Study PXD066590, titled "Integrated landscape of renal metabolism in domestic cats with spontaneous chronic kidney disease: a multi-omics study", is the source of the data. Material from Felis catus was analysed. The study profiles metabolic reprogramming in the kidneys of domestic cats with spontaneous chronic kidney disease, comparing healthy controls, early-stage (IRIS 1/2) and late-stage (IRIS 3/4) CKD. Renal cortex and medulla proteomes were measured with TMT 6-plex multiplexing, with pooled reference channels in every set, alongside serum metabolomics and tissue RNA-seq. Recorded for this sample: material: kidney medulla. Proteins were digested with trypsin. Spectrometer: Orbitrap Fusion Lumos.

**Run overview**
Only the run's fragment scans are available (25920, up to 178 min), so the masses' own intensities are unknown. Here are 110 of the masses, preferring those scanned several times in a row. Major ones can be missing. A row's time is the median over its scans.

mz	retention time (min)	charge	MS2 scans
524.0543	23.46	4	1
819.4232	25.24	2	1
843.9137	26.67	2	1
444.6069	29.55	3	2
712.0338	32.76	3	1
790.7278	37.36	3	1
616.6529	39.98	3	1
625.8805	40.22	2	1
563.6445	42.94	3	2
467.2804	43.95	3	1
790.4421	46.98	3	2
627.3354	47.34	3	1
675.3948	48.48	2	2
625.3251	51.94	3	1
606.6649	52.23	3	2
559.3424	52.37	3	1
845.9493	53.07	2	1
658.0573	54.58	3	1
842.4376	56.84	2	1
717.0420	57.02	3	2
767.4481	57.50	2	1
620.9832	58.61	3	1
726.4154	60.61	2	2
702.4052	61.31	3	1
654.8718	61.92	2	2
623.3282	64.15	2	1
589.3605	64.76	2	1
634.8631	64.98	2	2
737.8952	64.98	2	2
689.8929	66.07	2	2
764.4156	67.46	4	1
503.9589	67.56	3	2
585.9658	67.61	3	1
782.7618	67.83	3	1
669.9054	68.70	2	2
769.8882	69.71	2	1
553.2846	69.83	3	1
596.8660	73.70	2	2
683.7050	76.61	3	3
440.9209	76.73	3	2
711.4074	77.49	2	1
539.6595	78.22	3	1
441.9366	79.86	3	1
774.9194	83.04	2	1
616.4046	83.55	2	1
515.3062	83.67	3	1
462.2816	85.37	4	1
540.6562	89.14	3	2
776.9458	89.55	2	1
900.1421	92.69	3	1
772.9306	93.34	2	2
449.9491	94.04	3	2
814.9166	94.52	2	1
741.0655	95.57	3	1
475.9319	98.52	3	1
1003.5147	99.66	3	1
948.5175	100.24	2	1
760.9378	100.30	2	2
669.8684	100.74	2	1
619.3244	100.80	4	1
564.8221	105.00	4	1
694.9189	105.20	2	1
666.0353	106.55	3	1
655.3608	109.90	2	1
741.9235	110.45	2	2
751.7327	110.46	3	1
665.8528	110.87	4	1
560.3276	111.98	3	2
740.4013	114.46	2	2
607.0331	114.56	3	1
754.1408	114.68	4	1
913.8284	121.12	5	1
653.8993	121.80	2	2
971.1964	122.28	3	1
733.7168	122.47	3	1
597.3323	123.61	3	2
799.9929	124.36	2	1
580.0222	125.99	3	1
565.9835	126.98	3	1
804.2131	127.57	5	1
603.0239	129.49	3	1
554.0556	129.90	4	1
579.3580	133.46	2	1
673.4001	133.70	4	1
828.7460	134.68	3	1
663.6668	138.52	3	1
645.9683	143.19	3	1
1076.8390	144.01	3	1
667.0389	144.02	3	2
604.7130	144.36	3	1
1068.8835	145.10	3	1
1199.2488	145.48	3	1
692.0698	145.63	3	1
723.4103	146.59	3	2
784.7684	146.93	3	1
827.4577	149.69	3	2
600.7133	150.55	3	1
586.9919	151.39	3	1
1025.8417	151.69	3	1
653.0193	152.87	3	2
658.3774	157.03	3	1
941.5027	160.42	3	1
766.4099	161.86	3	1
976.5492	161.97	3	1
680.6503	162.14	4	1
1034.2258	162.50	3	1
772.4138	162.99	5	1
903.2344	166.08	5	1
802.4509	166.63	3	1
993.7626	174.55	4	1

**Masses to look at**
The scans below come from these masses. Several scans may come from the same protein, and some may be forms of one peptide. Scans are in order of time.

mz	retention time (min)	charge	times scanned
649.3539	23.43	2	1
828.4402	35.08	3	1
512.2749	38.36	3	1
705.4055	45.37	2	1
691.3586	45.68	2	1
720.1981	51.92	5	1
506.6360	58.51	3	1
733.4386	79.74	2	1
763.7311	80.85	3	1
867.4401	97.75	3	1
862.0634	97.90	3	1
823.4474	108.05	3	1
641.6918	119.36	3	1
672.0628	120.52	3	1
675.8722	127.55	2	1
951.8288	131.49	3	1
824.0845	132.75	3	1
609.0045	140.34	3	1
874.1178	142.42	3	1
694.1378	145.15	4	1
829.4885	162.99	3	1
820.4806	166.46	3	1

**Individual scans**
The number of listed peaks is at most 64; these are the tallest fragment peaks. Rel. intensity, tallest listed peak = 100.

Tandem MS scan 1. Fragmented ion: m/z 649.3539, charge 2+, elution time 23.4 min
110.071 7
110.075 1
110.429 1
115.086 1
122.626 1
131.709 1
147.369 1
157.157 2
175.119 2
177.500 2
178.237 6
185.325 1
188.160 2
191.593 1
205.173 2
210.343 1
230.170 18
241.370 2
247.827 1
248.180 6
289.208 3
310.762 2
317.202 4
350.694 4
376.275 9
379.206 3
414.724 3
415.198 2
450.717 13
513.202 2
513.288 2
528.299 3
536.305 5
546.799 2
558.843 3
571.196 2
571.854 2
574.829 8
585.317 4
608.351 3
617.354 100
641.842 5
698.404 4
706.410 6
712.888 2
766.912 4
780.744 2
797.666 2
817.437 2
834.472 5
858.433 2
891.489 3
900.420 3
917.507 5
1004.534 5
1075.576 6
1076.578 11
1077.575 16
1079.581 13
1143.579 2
Peak annotations: whole tag at 230.17 | a1 at 289.21 | b1 at 317.20 | y1 at 376.28 | y2 at 536.31 | precursor-64^2 at 617.35 | b5-64 at 698.40 | y5-17 at 817.44 | y5 at 834.47 | b6-64 at 858.43 | y6-64 at 917.51
Hits: {"(+229.16)-SM(+15.99)AINC(+57.02)K(+229.16)": "90%"}

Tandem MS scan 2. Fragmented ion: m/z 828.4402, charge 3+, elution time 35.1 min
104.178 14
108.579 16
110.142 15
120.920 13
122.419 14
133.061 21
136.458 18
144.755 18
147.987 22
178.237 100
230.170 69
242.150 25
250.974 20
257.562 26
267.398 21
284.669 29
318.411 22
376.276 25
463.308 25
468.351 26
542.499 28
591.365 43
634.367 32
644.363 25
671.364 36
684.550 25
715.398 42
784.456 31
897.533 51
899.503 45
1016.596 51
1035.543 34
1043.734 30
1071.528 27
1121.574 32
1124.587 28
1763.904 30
Peak annotations: whole tag at 230.17 | y1 at 376.28 | y5 at 634.37 | b6 at 644.36 | y14^2 at 671.36 | b7 at 715.40 | y7-18 at 784.46 | b9 at 899.50
Hits: {"(+229.16)-AASGGAALASPGPGSGSGPPAGSGGK(+229.16) via the M+2 peak": "60%"}

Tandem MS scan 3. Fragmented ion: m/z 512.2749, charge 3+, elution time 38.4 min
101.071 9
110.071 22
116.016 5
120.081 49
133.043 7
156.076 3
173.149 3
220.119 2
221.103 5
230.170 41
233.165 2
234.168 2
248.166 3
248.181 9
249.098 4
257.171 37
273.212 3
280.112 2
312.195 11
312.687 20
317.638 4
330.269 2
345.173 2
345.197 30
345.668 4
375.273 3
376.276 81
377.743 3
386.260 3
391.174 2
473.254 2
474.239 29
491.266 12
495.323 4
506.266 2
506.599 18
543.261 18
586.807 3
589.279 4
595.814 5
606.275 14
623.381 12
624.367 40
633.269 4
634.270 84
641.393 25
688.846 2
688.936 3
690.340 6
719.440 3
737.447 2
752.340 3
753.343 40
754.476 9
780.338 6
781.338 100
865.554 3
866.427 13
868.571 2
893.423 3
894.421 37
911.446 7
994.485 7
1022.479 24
Peak annotations: none
Hits: no reliable match

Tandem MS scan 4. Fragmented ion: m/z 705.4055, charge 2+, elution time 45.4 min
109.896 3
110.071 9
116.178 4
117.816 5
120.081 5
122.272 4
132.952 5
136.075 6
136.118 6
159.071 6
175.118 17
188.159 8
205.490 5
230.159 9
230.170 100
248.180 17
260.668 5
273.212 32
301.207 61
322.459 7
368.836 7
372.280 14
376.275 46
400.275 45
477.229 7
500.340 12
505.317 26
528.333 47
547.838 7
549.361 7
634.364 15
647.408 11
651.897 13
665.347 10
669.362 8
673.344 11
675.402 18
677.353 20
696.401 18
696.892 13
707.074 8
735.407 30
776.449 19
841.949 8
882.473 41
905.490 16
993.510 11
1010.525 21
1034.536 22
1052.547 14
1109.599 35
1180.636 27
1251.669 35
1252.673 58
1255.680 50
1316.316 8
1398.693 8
Peak annotations: F immonium at 120.08 | whole tag at 230.17 | a1 at 273.21 | b1 at 301.21 | a2 at 372.28 | y1 at 376.28 | b2 at 400.28 | a3 at 500.34 | y2 at 505.32 | b3 at 528.33 | y3 at 634.36 | a4 at 647.41 | b4 at 675.40 | precursor-18^2 at 696.40 | precursor-17^2 at 696.89 | y4 at 735.41 | b5 at 776.45 | y5 at 882.47 | b6 at 905.49 | y6-17 at 993.51 | y6 at 1010.53 | b7 at 1034.54 | y7 at 1109.60
Hits: {"(+229.16)-AVQFTEEK(+229.16)": "99%"}

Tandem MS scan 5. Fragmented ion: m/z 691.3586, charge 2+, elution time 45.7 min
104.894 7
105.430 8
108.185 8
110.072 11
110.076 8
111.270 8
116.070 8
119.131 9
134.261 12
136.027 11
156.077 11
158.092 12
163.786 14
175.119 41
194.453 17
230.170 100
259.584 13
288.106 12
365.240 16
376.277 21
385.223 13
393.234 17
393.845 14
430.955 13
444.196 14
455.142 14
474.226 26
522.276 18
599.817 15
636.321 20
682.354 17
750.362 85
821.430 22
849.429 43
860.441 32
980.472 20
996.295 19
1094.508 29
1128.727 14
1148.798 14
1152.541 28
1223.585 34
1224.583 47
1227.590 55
Peak annotations: y1-17 at 158.09 | y1 at 175.12 | whole tag at 230.17 | a1 at 365.24 | y3-17 at 385.22 | b1 at 393.23 | b2 at 522.28 | b3 at 636.32 | precursor-18^2 at 682.35 | b4 at 750.36 | a5 at 821.43 | b5 at 849.43 | y7 at 860.44 | b6 at 980.47 | b7 at 1094.51
Hits: {"(+229.16)-YENNVMNIR": "99%"}

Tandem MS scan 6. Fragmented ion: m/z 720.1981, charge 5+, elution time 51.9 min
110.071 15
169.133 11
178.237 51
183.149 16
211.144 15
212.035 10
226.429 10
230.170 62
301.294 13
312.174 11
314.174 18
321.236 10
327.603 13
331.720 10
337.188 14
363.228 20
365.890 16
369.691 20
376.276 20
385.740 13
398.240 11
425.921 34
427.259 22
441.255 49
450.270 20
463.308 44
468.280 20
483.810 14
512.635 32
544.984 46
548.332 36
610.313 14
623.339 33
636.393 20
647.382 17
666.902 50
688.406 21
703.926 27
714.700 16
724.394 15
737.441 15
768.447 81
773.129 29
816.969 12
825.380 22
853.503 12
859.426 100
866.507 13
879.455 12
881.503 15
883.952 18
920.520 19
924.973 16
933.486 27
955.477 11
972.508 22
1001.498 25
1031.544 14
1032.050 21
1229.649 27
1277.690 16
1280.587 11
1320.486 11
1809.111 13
Peak annotations: H immonium at 110.07 | whole tag at 230.17 | y3^2 at 312.17 | b5^3 at 365.89 | y1 at 376.28 | b6^3 at 398.24 | y2 at 463.31 | b4^2 at 483.81 | b9^3 at 512.64 | b10^3 at 544.98 | b5^2 at 548.33 | y3 at 623.34 | b7^2 at 647.38 | b8^2 at 703.93 | y4 at 724.39 | b9^2 at 768.45 | b14^3 at 773.13 | b10^2 at 816.97 | b11^2 at 866.51 | y11^2 at 883.95 | b18^3 at 920.52 | y12-17^2 at 924.97 | y12^2 at 933.49 | y14^2 at 1031.54 | y14^2 M+1 at 1032.05
Hits: {"(+229.16)-IEHK(+229.16)EPTLEPVVEK(+229.16)PESENTC(+57.02)SK(+229.16)": "99%"}

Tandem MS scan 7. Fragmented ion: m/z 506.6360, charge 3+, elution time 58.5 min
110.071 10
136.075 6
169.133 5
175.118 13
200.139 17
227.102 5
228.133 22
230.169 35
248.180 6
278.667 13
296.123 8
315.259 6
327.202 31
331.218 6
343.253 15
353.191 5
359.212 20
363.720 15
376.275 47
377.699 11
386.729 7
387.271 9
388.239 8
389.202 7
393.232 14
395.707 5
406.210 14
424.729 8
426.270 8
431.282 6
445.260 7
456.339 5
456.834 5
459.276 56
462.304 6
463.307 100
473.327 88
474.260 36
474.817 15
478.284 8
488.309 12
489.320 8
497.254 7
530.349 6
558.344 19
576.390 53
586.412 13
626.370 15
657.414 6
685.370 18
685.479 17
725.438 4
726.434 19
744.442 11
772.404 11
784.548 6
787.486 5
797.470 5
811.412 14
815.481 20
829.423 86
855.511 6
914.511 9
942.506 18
Peak annotations: whole tag at 230.17 | y1 at 376.28 | b2 at 388.24 | a3 at 431.28 | b3 at 459.28 | y2 at 463.31 | y3 at 576.39 | b5 at 685.37 | b6 at 772.40 | b7-18 at 811.41 | b7 at 829.42 | a8 at 914.51 | b8 at 942.51
Hits: {"(+229.16)-ASAPESGLLSK(+229.16)": "99%"}

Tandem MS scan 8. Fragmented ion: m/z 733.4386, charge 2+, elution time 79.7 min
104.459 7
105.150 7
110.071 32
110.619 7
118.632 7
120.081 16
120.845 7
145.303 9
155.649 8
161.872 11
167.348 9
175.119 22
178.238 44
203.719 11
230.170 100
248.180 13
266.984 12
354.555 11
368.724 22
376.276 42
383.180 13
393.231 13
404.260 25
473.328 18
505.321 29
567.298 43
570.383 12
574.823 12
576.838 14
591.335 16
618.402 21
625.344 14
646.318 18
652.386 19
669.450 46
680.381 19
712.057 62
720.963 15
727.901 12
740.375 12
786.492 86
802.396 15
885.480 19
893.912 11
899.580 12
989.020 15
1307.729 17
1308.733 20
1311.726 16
Peak annotations: whole tag at 230.17 | y1 at 376.28 | b1 at 393.23 | y2 at 505.32 | b3 at 567.30 | y3 at 618.40 | a4 at 652.39 | b4 at 680.38 | y5 at 786.49 | y6 at 899.58
Hits: {"(+229.16)-YSSIPAIEK(+229.16)": "99%"}

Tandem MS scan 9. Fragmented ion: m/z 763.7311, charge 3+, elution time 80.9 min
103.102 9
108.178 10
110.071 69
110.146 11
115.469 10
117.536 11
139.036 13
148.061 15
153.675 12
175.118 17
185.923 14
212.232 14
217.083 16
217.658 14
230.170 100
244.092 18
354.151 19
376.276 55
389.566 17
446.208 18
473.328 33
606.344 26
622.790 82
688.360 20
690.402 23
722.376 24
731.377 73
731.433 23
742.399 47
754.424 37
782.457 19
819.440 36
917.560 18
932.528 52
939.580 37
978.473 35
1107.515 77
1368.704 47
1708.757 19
Peak annotations: H immonium at 110.07 | whole tag at 230.17 | y1 at 376.28 | b3 at 606.34 | b8^2 at 622.79 | y4 at 690.40 | y5 at 819.44 | y6 at 932.53 | b6 at 978.47 | b7 at 1107.52
Hits: {"(+229.16)-NYVNEEEHILEAENK(+229.16)": "99%"}

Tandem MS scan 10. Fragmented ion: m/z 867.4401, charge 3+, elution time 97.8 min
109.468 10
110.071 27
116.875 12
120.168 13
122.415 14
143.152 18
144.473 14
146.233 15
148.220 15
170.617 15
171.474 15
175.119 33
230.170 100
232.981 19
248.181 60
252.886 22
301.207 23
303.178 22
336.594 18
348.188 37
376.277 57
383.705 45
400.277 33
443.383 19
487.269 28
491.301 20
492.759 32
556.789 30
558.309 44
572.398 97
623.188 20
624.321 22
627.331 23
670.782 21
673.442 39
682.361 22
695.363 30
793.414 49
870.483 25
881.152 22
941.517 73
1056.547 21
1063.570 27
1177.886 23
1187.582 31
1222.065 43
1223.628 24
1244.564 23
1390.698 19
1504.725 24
Peak annotations: none
Hits: no confident match

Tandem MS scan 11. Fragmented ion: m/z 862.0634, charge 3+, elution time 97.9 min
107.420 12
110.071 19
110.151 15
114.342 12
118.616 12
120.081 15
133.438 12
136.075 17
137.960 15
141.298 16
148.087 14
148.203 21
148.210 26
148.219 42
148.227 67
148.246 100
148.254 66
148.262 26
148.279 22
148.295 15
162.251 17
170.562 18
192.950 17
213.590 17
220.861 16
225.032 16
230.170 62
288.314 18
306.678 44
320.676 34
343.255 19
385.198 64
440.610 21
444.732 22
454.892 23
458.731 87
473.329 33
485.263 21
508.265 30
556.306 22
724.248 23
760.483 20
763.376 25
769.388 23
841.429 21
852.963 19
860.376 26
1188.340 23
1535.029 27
Peak annotations: H immonium at 110.07 | F immonium at 120.08 | Y immonium at 136.08 | whole tag at 230.17 | b3^2 at 320.68 | b4^2 at 385.20 | b5^2 at 458.73 | b6^2 at 508.27 | b4 at 769.39 | y6 at 860.38
Hits: {"(+229.16)-C(+57.02)LHEFVESQTTYYAQC(+57.02)YR": "45%"}

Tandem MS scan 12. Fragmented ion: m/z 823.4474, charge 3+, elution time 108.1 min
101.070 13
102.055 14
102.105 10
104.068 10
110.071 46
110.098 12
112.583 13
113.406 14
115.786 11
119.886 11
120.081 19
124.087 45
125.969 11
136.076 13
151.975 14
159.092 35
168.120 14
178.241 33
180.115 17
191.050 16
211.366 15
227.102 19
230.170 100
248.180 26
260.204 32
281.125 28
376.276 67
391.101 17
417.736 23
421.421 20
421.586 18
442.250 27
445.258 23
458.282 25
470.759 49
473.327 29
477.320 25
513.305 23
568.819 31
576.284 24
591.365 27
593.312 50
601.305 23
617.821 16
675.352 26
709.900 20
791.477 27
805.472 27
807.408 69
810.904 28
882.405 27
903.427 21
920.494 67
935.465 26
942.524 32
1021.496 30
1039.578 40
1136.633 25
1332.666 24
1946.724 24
Peak annotations: E immonium at 102.06 | H immonium at 110.07 | Y immonium at 136.08 | whole tag at 230.17 | int LPPH at 445.26 | b2 at 458.28 | y10^2 at 568.82 | y5-17 at 576.28 | y5 at 593.31 | y6-17 at 675.35 | y7 at 805.47 | b5 at 807.41 | b6 at 920.49 | y8 at 942.52 | y9 at 1039.58 | y10 at 1136.63
Hits: {"(+229.16)-LDGYELPNSLPPHLVPPSHR via the M+1 peak": "90%"}

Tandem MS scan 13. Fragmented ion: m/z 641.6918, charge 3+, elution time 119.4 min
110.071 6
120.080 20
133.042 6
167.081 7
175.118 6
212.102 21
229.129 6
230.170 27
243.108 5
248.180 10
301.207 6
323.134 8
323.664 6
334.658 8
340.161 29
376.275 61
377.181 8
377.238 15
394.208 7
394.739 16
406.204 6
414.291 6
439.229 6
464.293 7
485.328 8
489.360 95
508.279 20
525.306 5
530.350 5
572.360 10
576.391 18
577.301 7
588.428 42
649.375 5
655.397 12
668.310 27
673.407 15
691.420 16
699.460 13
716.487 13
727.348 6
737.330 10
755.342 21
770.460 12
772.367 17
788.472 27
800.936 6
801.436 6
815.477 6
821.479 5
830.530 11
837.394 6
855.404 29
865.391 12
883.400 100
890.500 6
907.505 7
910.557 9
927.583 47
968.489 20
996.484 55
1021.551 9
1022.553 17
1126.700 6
Peak annotations: F immonium at 120.08 | C(cam) immonium at 133.04 | int PN at 212.10 | whole tag at 230.17 | int NQ at 243.11 | int PNQ at 340.16 | y1 at 376.28 | b1 at 377.24 | int PNQV at 439.23 | y6^2 at 464.29 | y2 at 489.36 | b2 at 508.28 | y3 at 588.43 | b3 at 668.31 | y4-17 at 699.46 | y4 at 716.49 | a4 at 727.35 | b4-18 at 737.33 | b4 at 755.34 | y5 at 830.53 | a5 at 855.40 | b5-18 at 865.39 | b5 at 883.40 | y6-17 at 910.56 | y6 at 927.58 | a6 at 968.49 | b6 at 996.48
Hits: {"(+229.16)-FMC(+57.02)SQLPNQVLK(+229.16)": "99%"}

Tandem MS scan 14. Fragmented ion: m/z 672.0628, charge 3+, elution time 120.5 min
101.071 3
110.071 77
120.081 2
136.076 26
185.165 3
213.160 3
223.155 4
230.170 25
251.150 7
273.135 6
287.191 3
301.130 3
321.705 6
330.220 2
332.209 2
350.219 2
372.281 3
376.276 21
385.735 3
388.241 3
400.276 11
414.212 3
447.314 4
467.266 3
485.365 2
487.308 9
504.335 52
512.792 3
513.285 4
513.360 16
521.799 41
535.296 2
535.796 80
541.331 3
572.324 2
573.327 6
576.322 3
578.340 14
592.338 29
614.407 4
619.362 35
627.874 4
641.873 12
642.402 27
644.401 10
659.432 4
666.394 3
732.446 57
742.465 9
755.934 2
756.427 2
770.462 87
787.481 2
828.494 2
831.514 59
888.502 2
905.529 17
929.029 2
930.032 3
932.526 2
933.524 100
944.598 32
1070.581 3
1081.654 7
Peak annotations: Q immonium at 101.07 | H immonium at 110.07 | Y immonium at 136.08 | int LV-28 at 185.17 | int LV at 213.16 | int HL-28 at 223.16 | whole tag at 230.17 | int HL at 251.15 | int YH-28 at 273.14 | b1 at 287.19 | int YH at 301.13 | int HLV at 350.22 | a2 at 372.28 | y1 at 376.28 | b2 at 400.28 | int YHL at 414.21 | a3 at 485.37 | y2-17 at 487.31 | y2 at 504.34 | int YHLV at 513.29 | b3 at 513.36 | b7^2 at 535.80 | y7^2 at 541.33 | b8^2 at 592.34 | a4 at 614.41 | y3 at 619.36 | b9^2 at 641.87 | b4 at 642.40 | precursor-17^3 at 666.39 | y4 at 732.45 | a5 at 742.47 | b11^2 at 755.93 | b5 at 770.46 | y5 at 831.51 | a6 at 905.53 | b6 at 933.52 | y6 at 944.60 | b7 at 1070.58 | y7 at 1081.65
Hits: {"(+229.16)-GLLEQYHLVLDQK(+229.16)": "99%"}

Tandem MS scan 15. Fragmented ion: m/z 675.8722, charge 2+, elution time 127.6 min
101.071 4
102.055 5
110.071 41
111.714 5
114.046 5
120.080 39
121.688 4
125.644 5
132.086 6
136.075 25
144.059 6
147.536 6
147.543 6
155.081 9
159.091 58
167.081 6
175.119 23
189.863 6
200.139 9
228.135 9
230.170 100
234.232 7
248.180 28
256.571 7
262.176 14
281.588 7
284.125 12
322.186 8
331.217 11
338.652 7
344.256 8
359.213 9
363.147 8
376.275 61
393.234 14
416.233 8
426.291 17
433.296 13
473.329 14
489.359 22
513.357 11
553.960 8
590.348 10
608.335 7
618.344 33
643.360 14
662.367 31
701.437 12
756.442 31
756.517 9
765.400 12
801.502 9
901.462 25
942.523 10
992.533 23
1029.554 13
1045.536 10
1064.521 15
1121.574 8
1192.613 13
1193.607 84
Peak annotations: E immonium at 102.06 | F immonium at 120.08 | W immonium at 159.09 | y1 at 175.12 | whole tag at 230.17 | y2 at 322.19 | a1 at 331.22 | b1 at 359.21 | b4 at 643.36 | b5 at 756.44 | y6 at 765.40 | b6 at 942.52 | y8 at 992.53 | b7 at 1029.55
Hits: {"(+229.16)-ELNGLWSFR": "99%"}

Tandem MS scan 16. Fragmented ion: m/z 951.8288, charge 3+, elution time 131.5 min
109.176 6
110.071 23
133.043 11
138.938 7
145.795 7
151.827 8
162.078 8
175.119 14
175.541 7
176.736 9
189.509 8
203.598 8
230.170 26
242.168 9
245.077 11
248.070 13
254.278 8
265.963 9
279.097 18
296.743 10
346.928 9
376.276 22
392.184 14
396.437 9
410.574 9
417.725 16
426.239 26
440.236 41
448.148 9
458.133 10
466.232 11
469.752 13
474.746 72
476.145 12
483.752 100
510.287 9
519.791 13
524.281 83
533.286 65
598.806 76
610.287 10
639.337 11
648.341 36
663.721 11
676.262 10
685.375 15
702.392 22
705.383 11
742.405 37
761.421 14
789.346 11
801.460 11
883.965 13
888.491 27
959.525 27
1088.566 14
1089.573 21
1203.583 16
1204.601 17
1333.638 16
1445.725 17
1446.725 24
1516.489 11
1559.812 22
Peak annotations: H immonium at 110.07 | y1 at 175.12 | whole tag at 230.17 | int ED at 245.08 | b6^2 at 440.24 | b7-18^2 at 474.75 | b7^2 at 483.75 | b8-18^2 at 524.28 | b8^2 at 533.29 | b9^2 at 598.81 | b10-18^2 at 639.34 | b10^2 at 648.34 | y8 at 702.39 | b5 at 742.41 | b12^2 at 761.42 | y9 at 801.46 | y10 at 888.49 | y11 at 959.53 | y12 at 1088.57 | y15 at 1445.73 | y15 M+1 at 1446.73
Hits: {"(+229.16)-VQNNGHSVMVLLEDEASVTGGGLAAR": "99%"}

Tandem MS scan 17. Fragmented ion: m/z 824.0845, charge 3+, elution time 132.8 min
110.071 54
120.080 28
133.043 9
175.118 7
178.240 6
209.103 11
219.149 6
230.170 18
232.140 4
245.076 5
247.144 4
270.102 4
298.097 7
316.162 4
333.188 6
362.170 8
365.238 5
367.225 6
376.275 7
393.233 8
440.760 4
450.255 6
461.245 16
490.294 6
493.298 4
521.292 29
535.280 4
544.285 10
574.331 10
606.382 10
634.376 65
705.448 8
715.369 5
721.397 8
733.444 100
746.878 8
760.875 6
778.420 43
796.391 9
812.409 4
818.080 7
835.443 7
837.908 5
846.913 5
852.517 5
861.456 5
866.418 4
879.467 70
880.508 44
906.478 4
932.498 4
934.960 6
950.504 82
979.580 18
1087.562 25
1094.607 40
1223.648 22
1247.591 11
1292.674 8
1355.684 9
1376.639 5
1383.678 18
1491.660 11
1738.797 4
Peak annotations: H immonium at 110.07 | F immonium at 120.08 | C(cam) immonium at 133.04 | y1 at 175.12 | int HA at 209.10 | int VF-28 at 219.15 | whole tag at 230.17 | y2 at 232.14 | int DE at 245.08 | int VF at 247.14 | int C(+57.02)H-28 at 270.10 | int C(+57.02)H at 298.10 | y3-17 at 316.16 | y3 at 333.19 | int FVD at 362.17 | a1 at 365.24 | b1 at 393.23 | b2 at 450.26 | y5 at 461.25 | a3 at 493.30 | b3 at 521.29 | y11-18^2 at 535.28 | y11^2 at 544.29 | y6 at 574.33 | a4 at 606.38 | b4 at 634.38 | a5 at 705.45 | y7 at 721.40 | b5 at 733.44 | b11^2 at 760.88 | y8 at 778.42 | b12^2 at 796.39 | precursor-18^3 at 818.08 | b13-18^2 at 837.91 | b13^2 at 846.91 | a6 at 852.52 | y9-18 at 861.46 | b14-18^2 at 866.42 | y9 at 879.47 | b6 at 880.51 | y10-18 at 932.50 | y10 at 950.50 | b7 at 979.58 | y11 at 1087.56 | b8 at 1094.61 | b9 at 1223.65 | y12 at 1247.59 | a10 at 1355.68 | y13 at 1376.64 | b10 at 1383.68 | y14 at 1491.66
Hits: {"(+229.16)-YGALVFVDEC(+57.02)HATGFLGATGR": "99%"}

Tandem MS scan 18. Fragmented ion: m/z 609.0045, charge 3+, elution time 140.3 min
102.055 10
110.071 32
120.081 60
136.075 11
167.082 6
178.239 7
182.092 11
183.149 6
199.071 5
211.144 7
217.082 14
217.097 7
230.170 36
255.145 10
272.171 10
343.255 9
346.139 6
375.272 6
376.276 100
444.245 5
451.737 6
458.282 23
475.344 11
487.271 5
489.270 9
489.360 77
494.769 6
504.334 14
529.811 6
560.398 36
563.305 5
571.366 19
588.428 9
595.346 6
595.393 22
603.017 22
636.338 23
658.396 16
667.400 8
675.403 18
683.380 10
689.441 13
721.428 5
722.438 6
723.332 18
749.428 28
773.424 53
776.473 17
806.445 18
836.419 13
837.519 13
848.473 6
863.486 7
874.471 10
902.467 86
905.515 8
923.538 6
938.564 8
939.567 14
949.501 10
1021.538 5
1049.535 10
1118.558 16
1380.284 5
Peak annotations: E immonium at 102.06 | F immonium at 120.08 | int SE-18 at 199.07 | int SE at 217.08 | whole tag at 230.17 | b1 at 343.26 | y1 at 376.28 | b2 at 458.28 | y2 at 489.36 | y3 at 560.40 | b3 at 571.37 | b4 at 658.40 | y4 at 689.44 | b5 at 773.42 | y5 at 776.47 | a6 at 874.47 | b6 at 902.47 | y6 at 923.54 | a7 at 1021.54 | b7 at 1049.54 | b8-18 at 1118.56
Hits: {"(+229.16)-LDISDEFSEAIK(+229.16)": "99%"}
Likely interfering peptide: (+229.16)-GMAFLHTLEPLIPR, charge 3, m/z 608.69; its peaks: y2 at 272.17 | b3 at 489.27 | y5 at 595.39 | b4 at 636.34 | y7 at 837.52 | y8 at 938.56

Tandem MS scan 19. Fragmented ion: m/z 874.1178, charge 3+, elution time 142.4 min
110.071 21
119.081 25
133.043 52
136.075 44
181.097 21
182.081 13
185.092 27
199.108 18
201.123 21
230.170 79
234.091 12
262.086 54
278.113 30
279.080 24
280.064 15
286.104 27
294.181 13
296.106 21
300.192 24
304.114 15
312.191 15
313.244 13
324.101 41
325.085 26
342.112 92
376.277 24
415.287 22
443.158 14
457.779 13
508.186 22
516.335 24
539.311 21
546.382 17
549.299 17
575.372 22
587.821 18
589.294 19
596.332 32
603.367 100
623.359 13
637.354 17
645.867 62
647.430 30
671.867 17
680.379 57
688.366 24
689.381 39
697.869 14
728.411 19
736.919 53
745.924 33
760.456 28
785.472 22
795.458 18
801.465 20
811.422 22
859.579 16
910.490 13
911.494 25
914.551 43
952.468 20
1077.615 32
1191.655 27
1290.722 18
Peak annotations: C(cam) immonium at 133.04 | Y immonium at 136.08 | int PT-18 at 181.10 | y1 at 182.08 | int PT at 199.11 | int SL at 201.12 | whole tag at 230.17 | int TC(+57.02)-28 at 234.09 | int TC(+57.02) at 262.09 | int YN at 278.11 | int SDT-18 at 286.10 | int PTL-18 at 294.18 | int VSL at 300.19 | int SDT at 304.11 | int PTL at 312.19 | y2-18 at 324.10 | y2 at 342.11 | int GK(+229.16) at 415.29 | y3 at 443.16 | b7^2 at 457.78 | int TGK(+229.16) at 516.34 | b8^2 at 539.31 | a4 at 575.37 | b9-17^2 at 587.82 | int PTLYN at 589.29 | b9^2 at 596.33 | b4 at 603.37 | b10-17^2 at 637.35 | b10^2 at 645.87 | b11-18^2 at 680.38 | int PTLYNV at 688.37 | b11^2 at 689.38 | b12-18^2 at 736.92 | b12^2 at 745.92 | b13^2 at 795.46 | b6 at 801.47 | y20^3 at 811.42 | b7 at 914.55 | b8 at 1077.62 | b9 at 1191.66 | b10 at 1290.72
Hits: {"STGK(+229.16)PTLYNVSLVLSDTATTC(+57.02)Y": "99%"}

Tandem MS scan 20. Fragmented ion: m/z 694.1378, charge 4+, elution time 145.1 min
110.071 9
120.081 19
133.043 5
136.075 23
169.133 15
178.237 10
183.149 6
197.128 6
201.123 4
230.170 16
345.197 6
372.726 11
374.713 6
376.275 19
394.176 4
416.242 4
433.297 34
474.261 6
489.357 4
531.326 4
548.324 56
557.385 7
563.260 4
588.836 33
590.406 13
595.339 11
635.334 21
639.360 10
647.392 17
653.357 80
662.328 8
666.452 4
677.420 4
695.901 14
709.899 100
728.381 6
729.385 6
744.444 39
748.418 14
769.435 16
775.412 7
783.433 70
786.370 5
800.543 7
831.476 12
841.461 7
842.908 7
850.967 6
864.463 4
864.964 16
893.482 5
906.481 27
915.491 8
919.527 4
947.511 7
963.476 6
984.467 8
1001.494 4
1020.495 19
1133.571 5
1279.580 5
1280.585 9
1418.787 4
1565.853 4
Peak annotations: F immonium at 120.08 | Y immonium at 136.08 | int PV-28 at 169.13 | int PV at 197.13 | int LS at 201.12 | whole tag at 230.17 | b1 at 345.20 | y5^2 at 372.73 | y1 at 376.28 | y6^2 at 416.24 | y2 at 433.30 | b5^2 at 531.33 | y3 at 548.32 | b6^2 at 588.84 | y4 at 647.39 | b7^2 at 653.36 | b8^2 at 709.90 | y5 at 744.44 | b9^2 at 783.43 | y6 at 831.48 | b10^2 at 864.96 | b11-18^2 at 906.48 | b11^2 at 915.49 | b8 at 1418.79 | b9 at 1565.85
Hits: {"(+229.16)-DK(+229.16)PVYDELFYTLSPVN(+0.98)GK(+229.16)": "99%"}

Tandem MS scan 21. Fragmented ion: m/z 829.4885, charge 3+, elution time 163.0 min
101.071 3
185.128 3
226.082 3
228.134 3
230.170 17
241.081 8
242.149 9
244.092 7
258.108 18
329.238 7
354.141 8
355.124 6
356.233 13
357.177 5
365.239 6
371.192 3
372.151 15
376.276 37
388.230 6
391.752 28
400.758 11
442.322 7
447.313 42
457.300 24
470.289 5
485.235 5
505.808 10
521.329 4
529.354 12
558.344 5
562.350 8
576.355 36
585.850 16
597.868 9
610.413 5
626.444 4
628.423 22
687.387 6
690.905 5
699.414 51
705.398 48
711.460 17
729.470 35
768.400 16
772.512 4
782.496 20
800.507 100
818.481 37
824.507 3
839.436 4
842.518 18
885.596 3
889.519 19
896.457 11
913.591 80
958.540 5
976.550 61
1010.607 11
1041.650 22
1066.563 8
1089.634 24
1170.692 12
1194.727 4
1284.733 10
Peak annotations: Q immonium at 101.07 | int AI at 185.13 | int EN-18 at 226.08 | int NL at 228.13 | whole tag at 230.17 | int IQ at 242.15 | int EN at 244.09 | int QE at 258.11 | b1 at 329.24 | int QEN-18 at 354.14 | int ENL at 357.18 | int IQE at 371.19 | int QEN at 372.15 | y1 at 376.28 | b2 at 442.32 | y2 at 447.31 | int IQEN at 485.24 | b3 at 529.35 | y3-18 at 558.34 | y3 at 576.36 | b4-18 at 610.41 | b4 at 628.42 | y4-18 at 687.39 | y4 at 705.40 | b5-18 at 711.46 | b5 at 729.47 | a6 at 772.51 | b6-18 at 782.50 | b6 at 800.51 | y5 at 818.48 | a7 at 885.60 | y6 at 889.52 | b7 at 913.59 | y7-18 at 958.54 | y7 at 976.55 | b8 at 1041.65 | y8 at 1089.63 | b9 at 1170.69 | b10 at 1284.73
Hits: {"(+229.16)-VLSVTAIQENLISALEEAK(+229.16)": "99%"}

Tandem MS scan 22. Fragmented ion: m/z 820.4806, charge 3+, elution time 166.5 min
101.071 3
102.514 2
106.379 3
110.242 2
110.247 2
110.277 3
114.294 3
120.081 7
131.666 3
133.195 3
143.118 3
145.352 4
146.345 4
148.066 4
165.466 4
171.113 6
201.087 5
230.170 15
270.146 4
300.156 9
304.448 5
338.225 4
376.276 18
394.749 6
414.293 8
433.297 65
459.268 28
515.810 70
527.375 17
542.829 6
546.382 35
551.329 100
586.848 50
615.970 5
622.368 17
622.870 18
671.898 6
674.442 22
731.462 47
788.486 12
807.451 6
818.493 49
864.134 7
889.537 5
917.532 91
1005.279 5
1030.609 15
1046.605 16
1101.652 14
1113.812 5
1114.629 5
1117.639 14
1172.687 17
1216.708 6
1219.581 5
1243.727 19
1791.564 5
Peak annotations: Q immonium at 101.07 | F immonium at 120.08 | int AV-28 at 143.12 | int AV at 171.11 | int AE at 201.09 | whole tag at 230.17 | int GEL at 300.16 | y1 at 376.28 | b2 at 414.29 | y2 at 433.30 | b3 at 527.38 | y3 at 546.38 | b4 at 674.44 | b5 at 731.46 | b6 at 788.49 | y6 at 818.49 | a7 at 889.54 | b7 at 917.53 | b8 at 1030.61 | y8 at 1046.61 | b9 at 1101.65 | y9 at 1117.64 | b10 at 1172.69 | y10 at 1216.71 | b11 at 1243.73
Hits: {"(+229.16)-ALIFGGELAAAVAEVSGQLGK(+229.16)": "99%"}

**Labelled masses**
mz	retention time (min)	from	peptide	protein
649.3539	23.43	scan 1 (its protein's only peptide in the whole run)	(+229.16)-SM(+15.99)AINC(+57.02)K(+229.16)	TTN (rests on one peptide)
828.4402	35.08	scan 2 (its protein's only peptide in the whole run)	(+229.16)-AASGGAALASPGPGSGSGPPAGSGGK(+229.16) via the M+2 peak (uncertain)	RASIP1, if the peptide is right (rests on one peptide)
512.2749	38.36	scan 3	not assigned	-
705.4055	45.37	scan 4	(+229.16)-AVQFTEEK(+229.16)	SH3GLB2
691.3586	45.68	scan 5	(+229.16)-YENNVMNIR	PPP3CA
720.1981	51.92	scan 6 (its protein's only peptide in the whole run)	(+229.16)-IEHK(+229.16)EPTLEPVVEK(+229.16)PESENTC(+57.02)SK(+229.16)	PRRC2C (rests on one peptide)
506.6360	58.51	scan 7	(+229.16)-ASAPESGLLSK(+229.16)	ISOC1
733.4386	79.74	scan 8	(+229.16)-YSSIPAIEK(+229.16)	DUS4L
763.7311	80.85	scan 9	(+229.16)-NYVNEEEHILEAENK(+229.16)	DUS4L
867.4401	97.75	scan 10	not assigned	-
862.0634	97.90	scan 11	(+229.16)-C(+57.02)LHEFVESQTTYYAQC(+57.02)YR (only a guess)	SH3GLB2, if the peptide is right
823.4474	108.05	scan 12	(+229.16)-LDGYELPNSLPPHLVPPSHR via the M+1 peak	EHD4
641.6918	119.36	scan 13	(+229.16)-FMC(+57.02)SQLPNQVLK(+229.16)	EHD4
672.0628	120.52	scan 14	(+229.16)-GLLEQYHLVLDQK(+229.16)	GUSB
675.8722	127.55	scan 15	(+229.16)-ELNGLWSFR	GUSB
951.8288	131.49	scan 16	(+229.16)-VQNNGHSVMVLLEDEASVTGGGLAAR	CA4
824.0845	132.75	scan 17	(+229.16)-YGALVFVDEC(+57.02)HATGFLGATGR	GCAT
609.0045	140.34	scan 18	(+229.16)-LDISDEFSEAIK(+229.16)	EHD4
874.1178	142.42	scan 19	STGK(+229.16)PTLYNVSLVLSDTATTC(+57.02)Y	Ig-like domain-containing protein (A0ABI7X151)
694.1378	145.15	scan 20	(+229.16)-DK(+229.16)PVYDELFYTLSPVN(+0.98)GK(+229.16)	EHD4
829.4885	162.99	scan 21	(+229.16)-VLSVTAIQENLISALEEAK(+229.16)	GART
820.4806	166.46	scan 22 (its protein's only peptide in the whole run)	(+229.16)-ALIFGGELAAAVAEVSGQLGK(+229.16)	SLC27A1 (rests on one peptide)

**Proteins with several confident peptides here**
- Scans 8 and 9: 2 peptides of Dihydrouridine synthase 4 like (DUS4L, A0ABI7X7E3). These scans cover residues 314-322 and 405-419 of its 482 residues.
- Scans 12, 13, 18 and 20: 4 peptides of EH domain containing 4 (EHD4, A0ABI7XMM9). These scans cover residues 139-150, 226-237, 476-493 and 544-563 of its 570 residues.
- Scans 14 and 15: 2 peptides of Beta-glucuronidase (GUSB, O97524). These scans cover residues 40-48 and 563-575 of its 651 residues.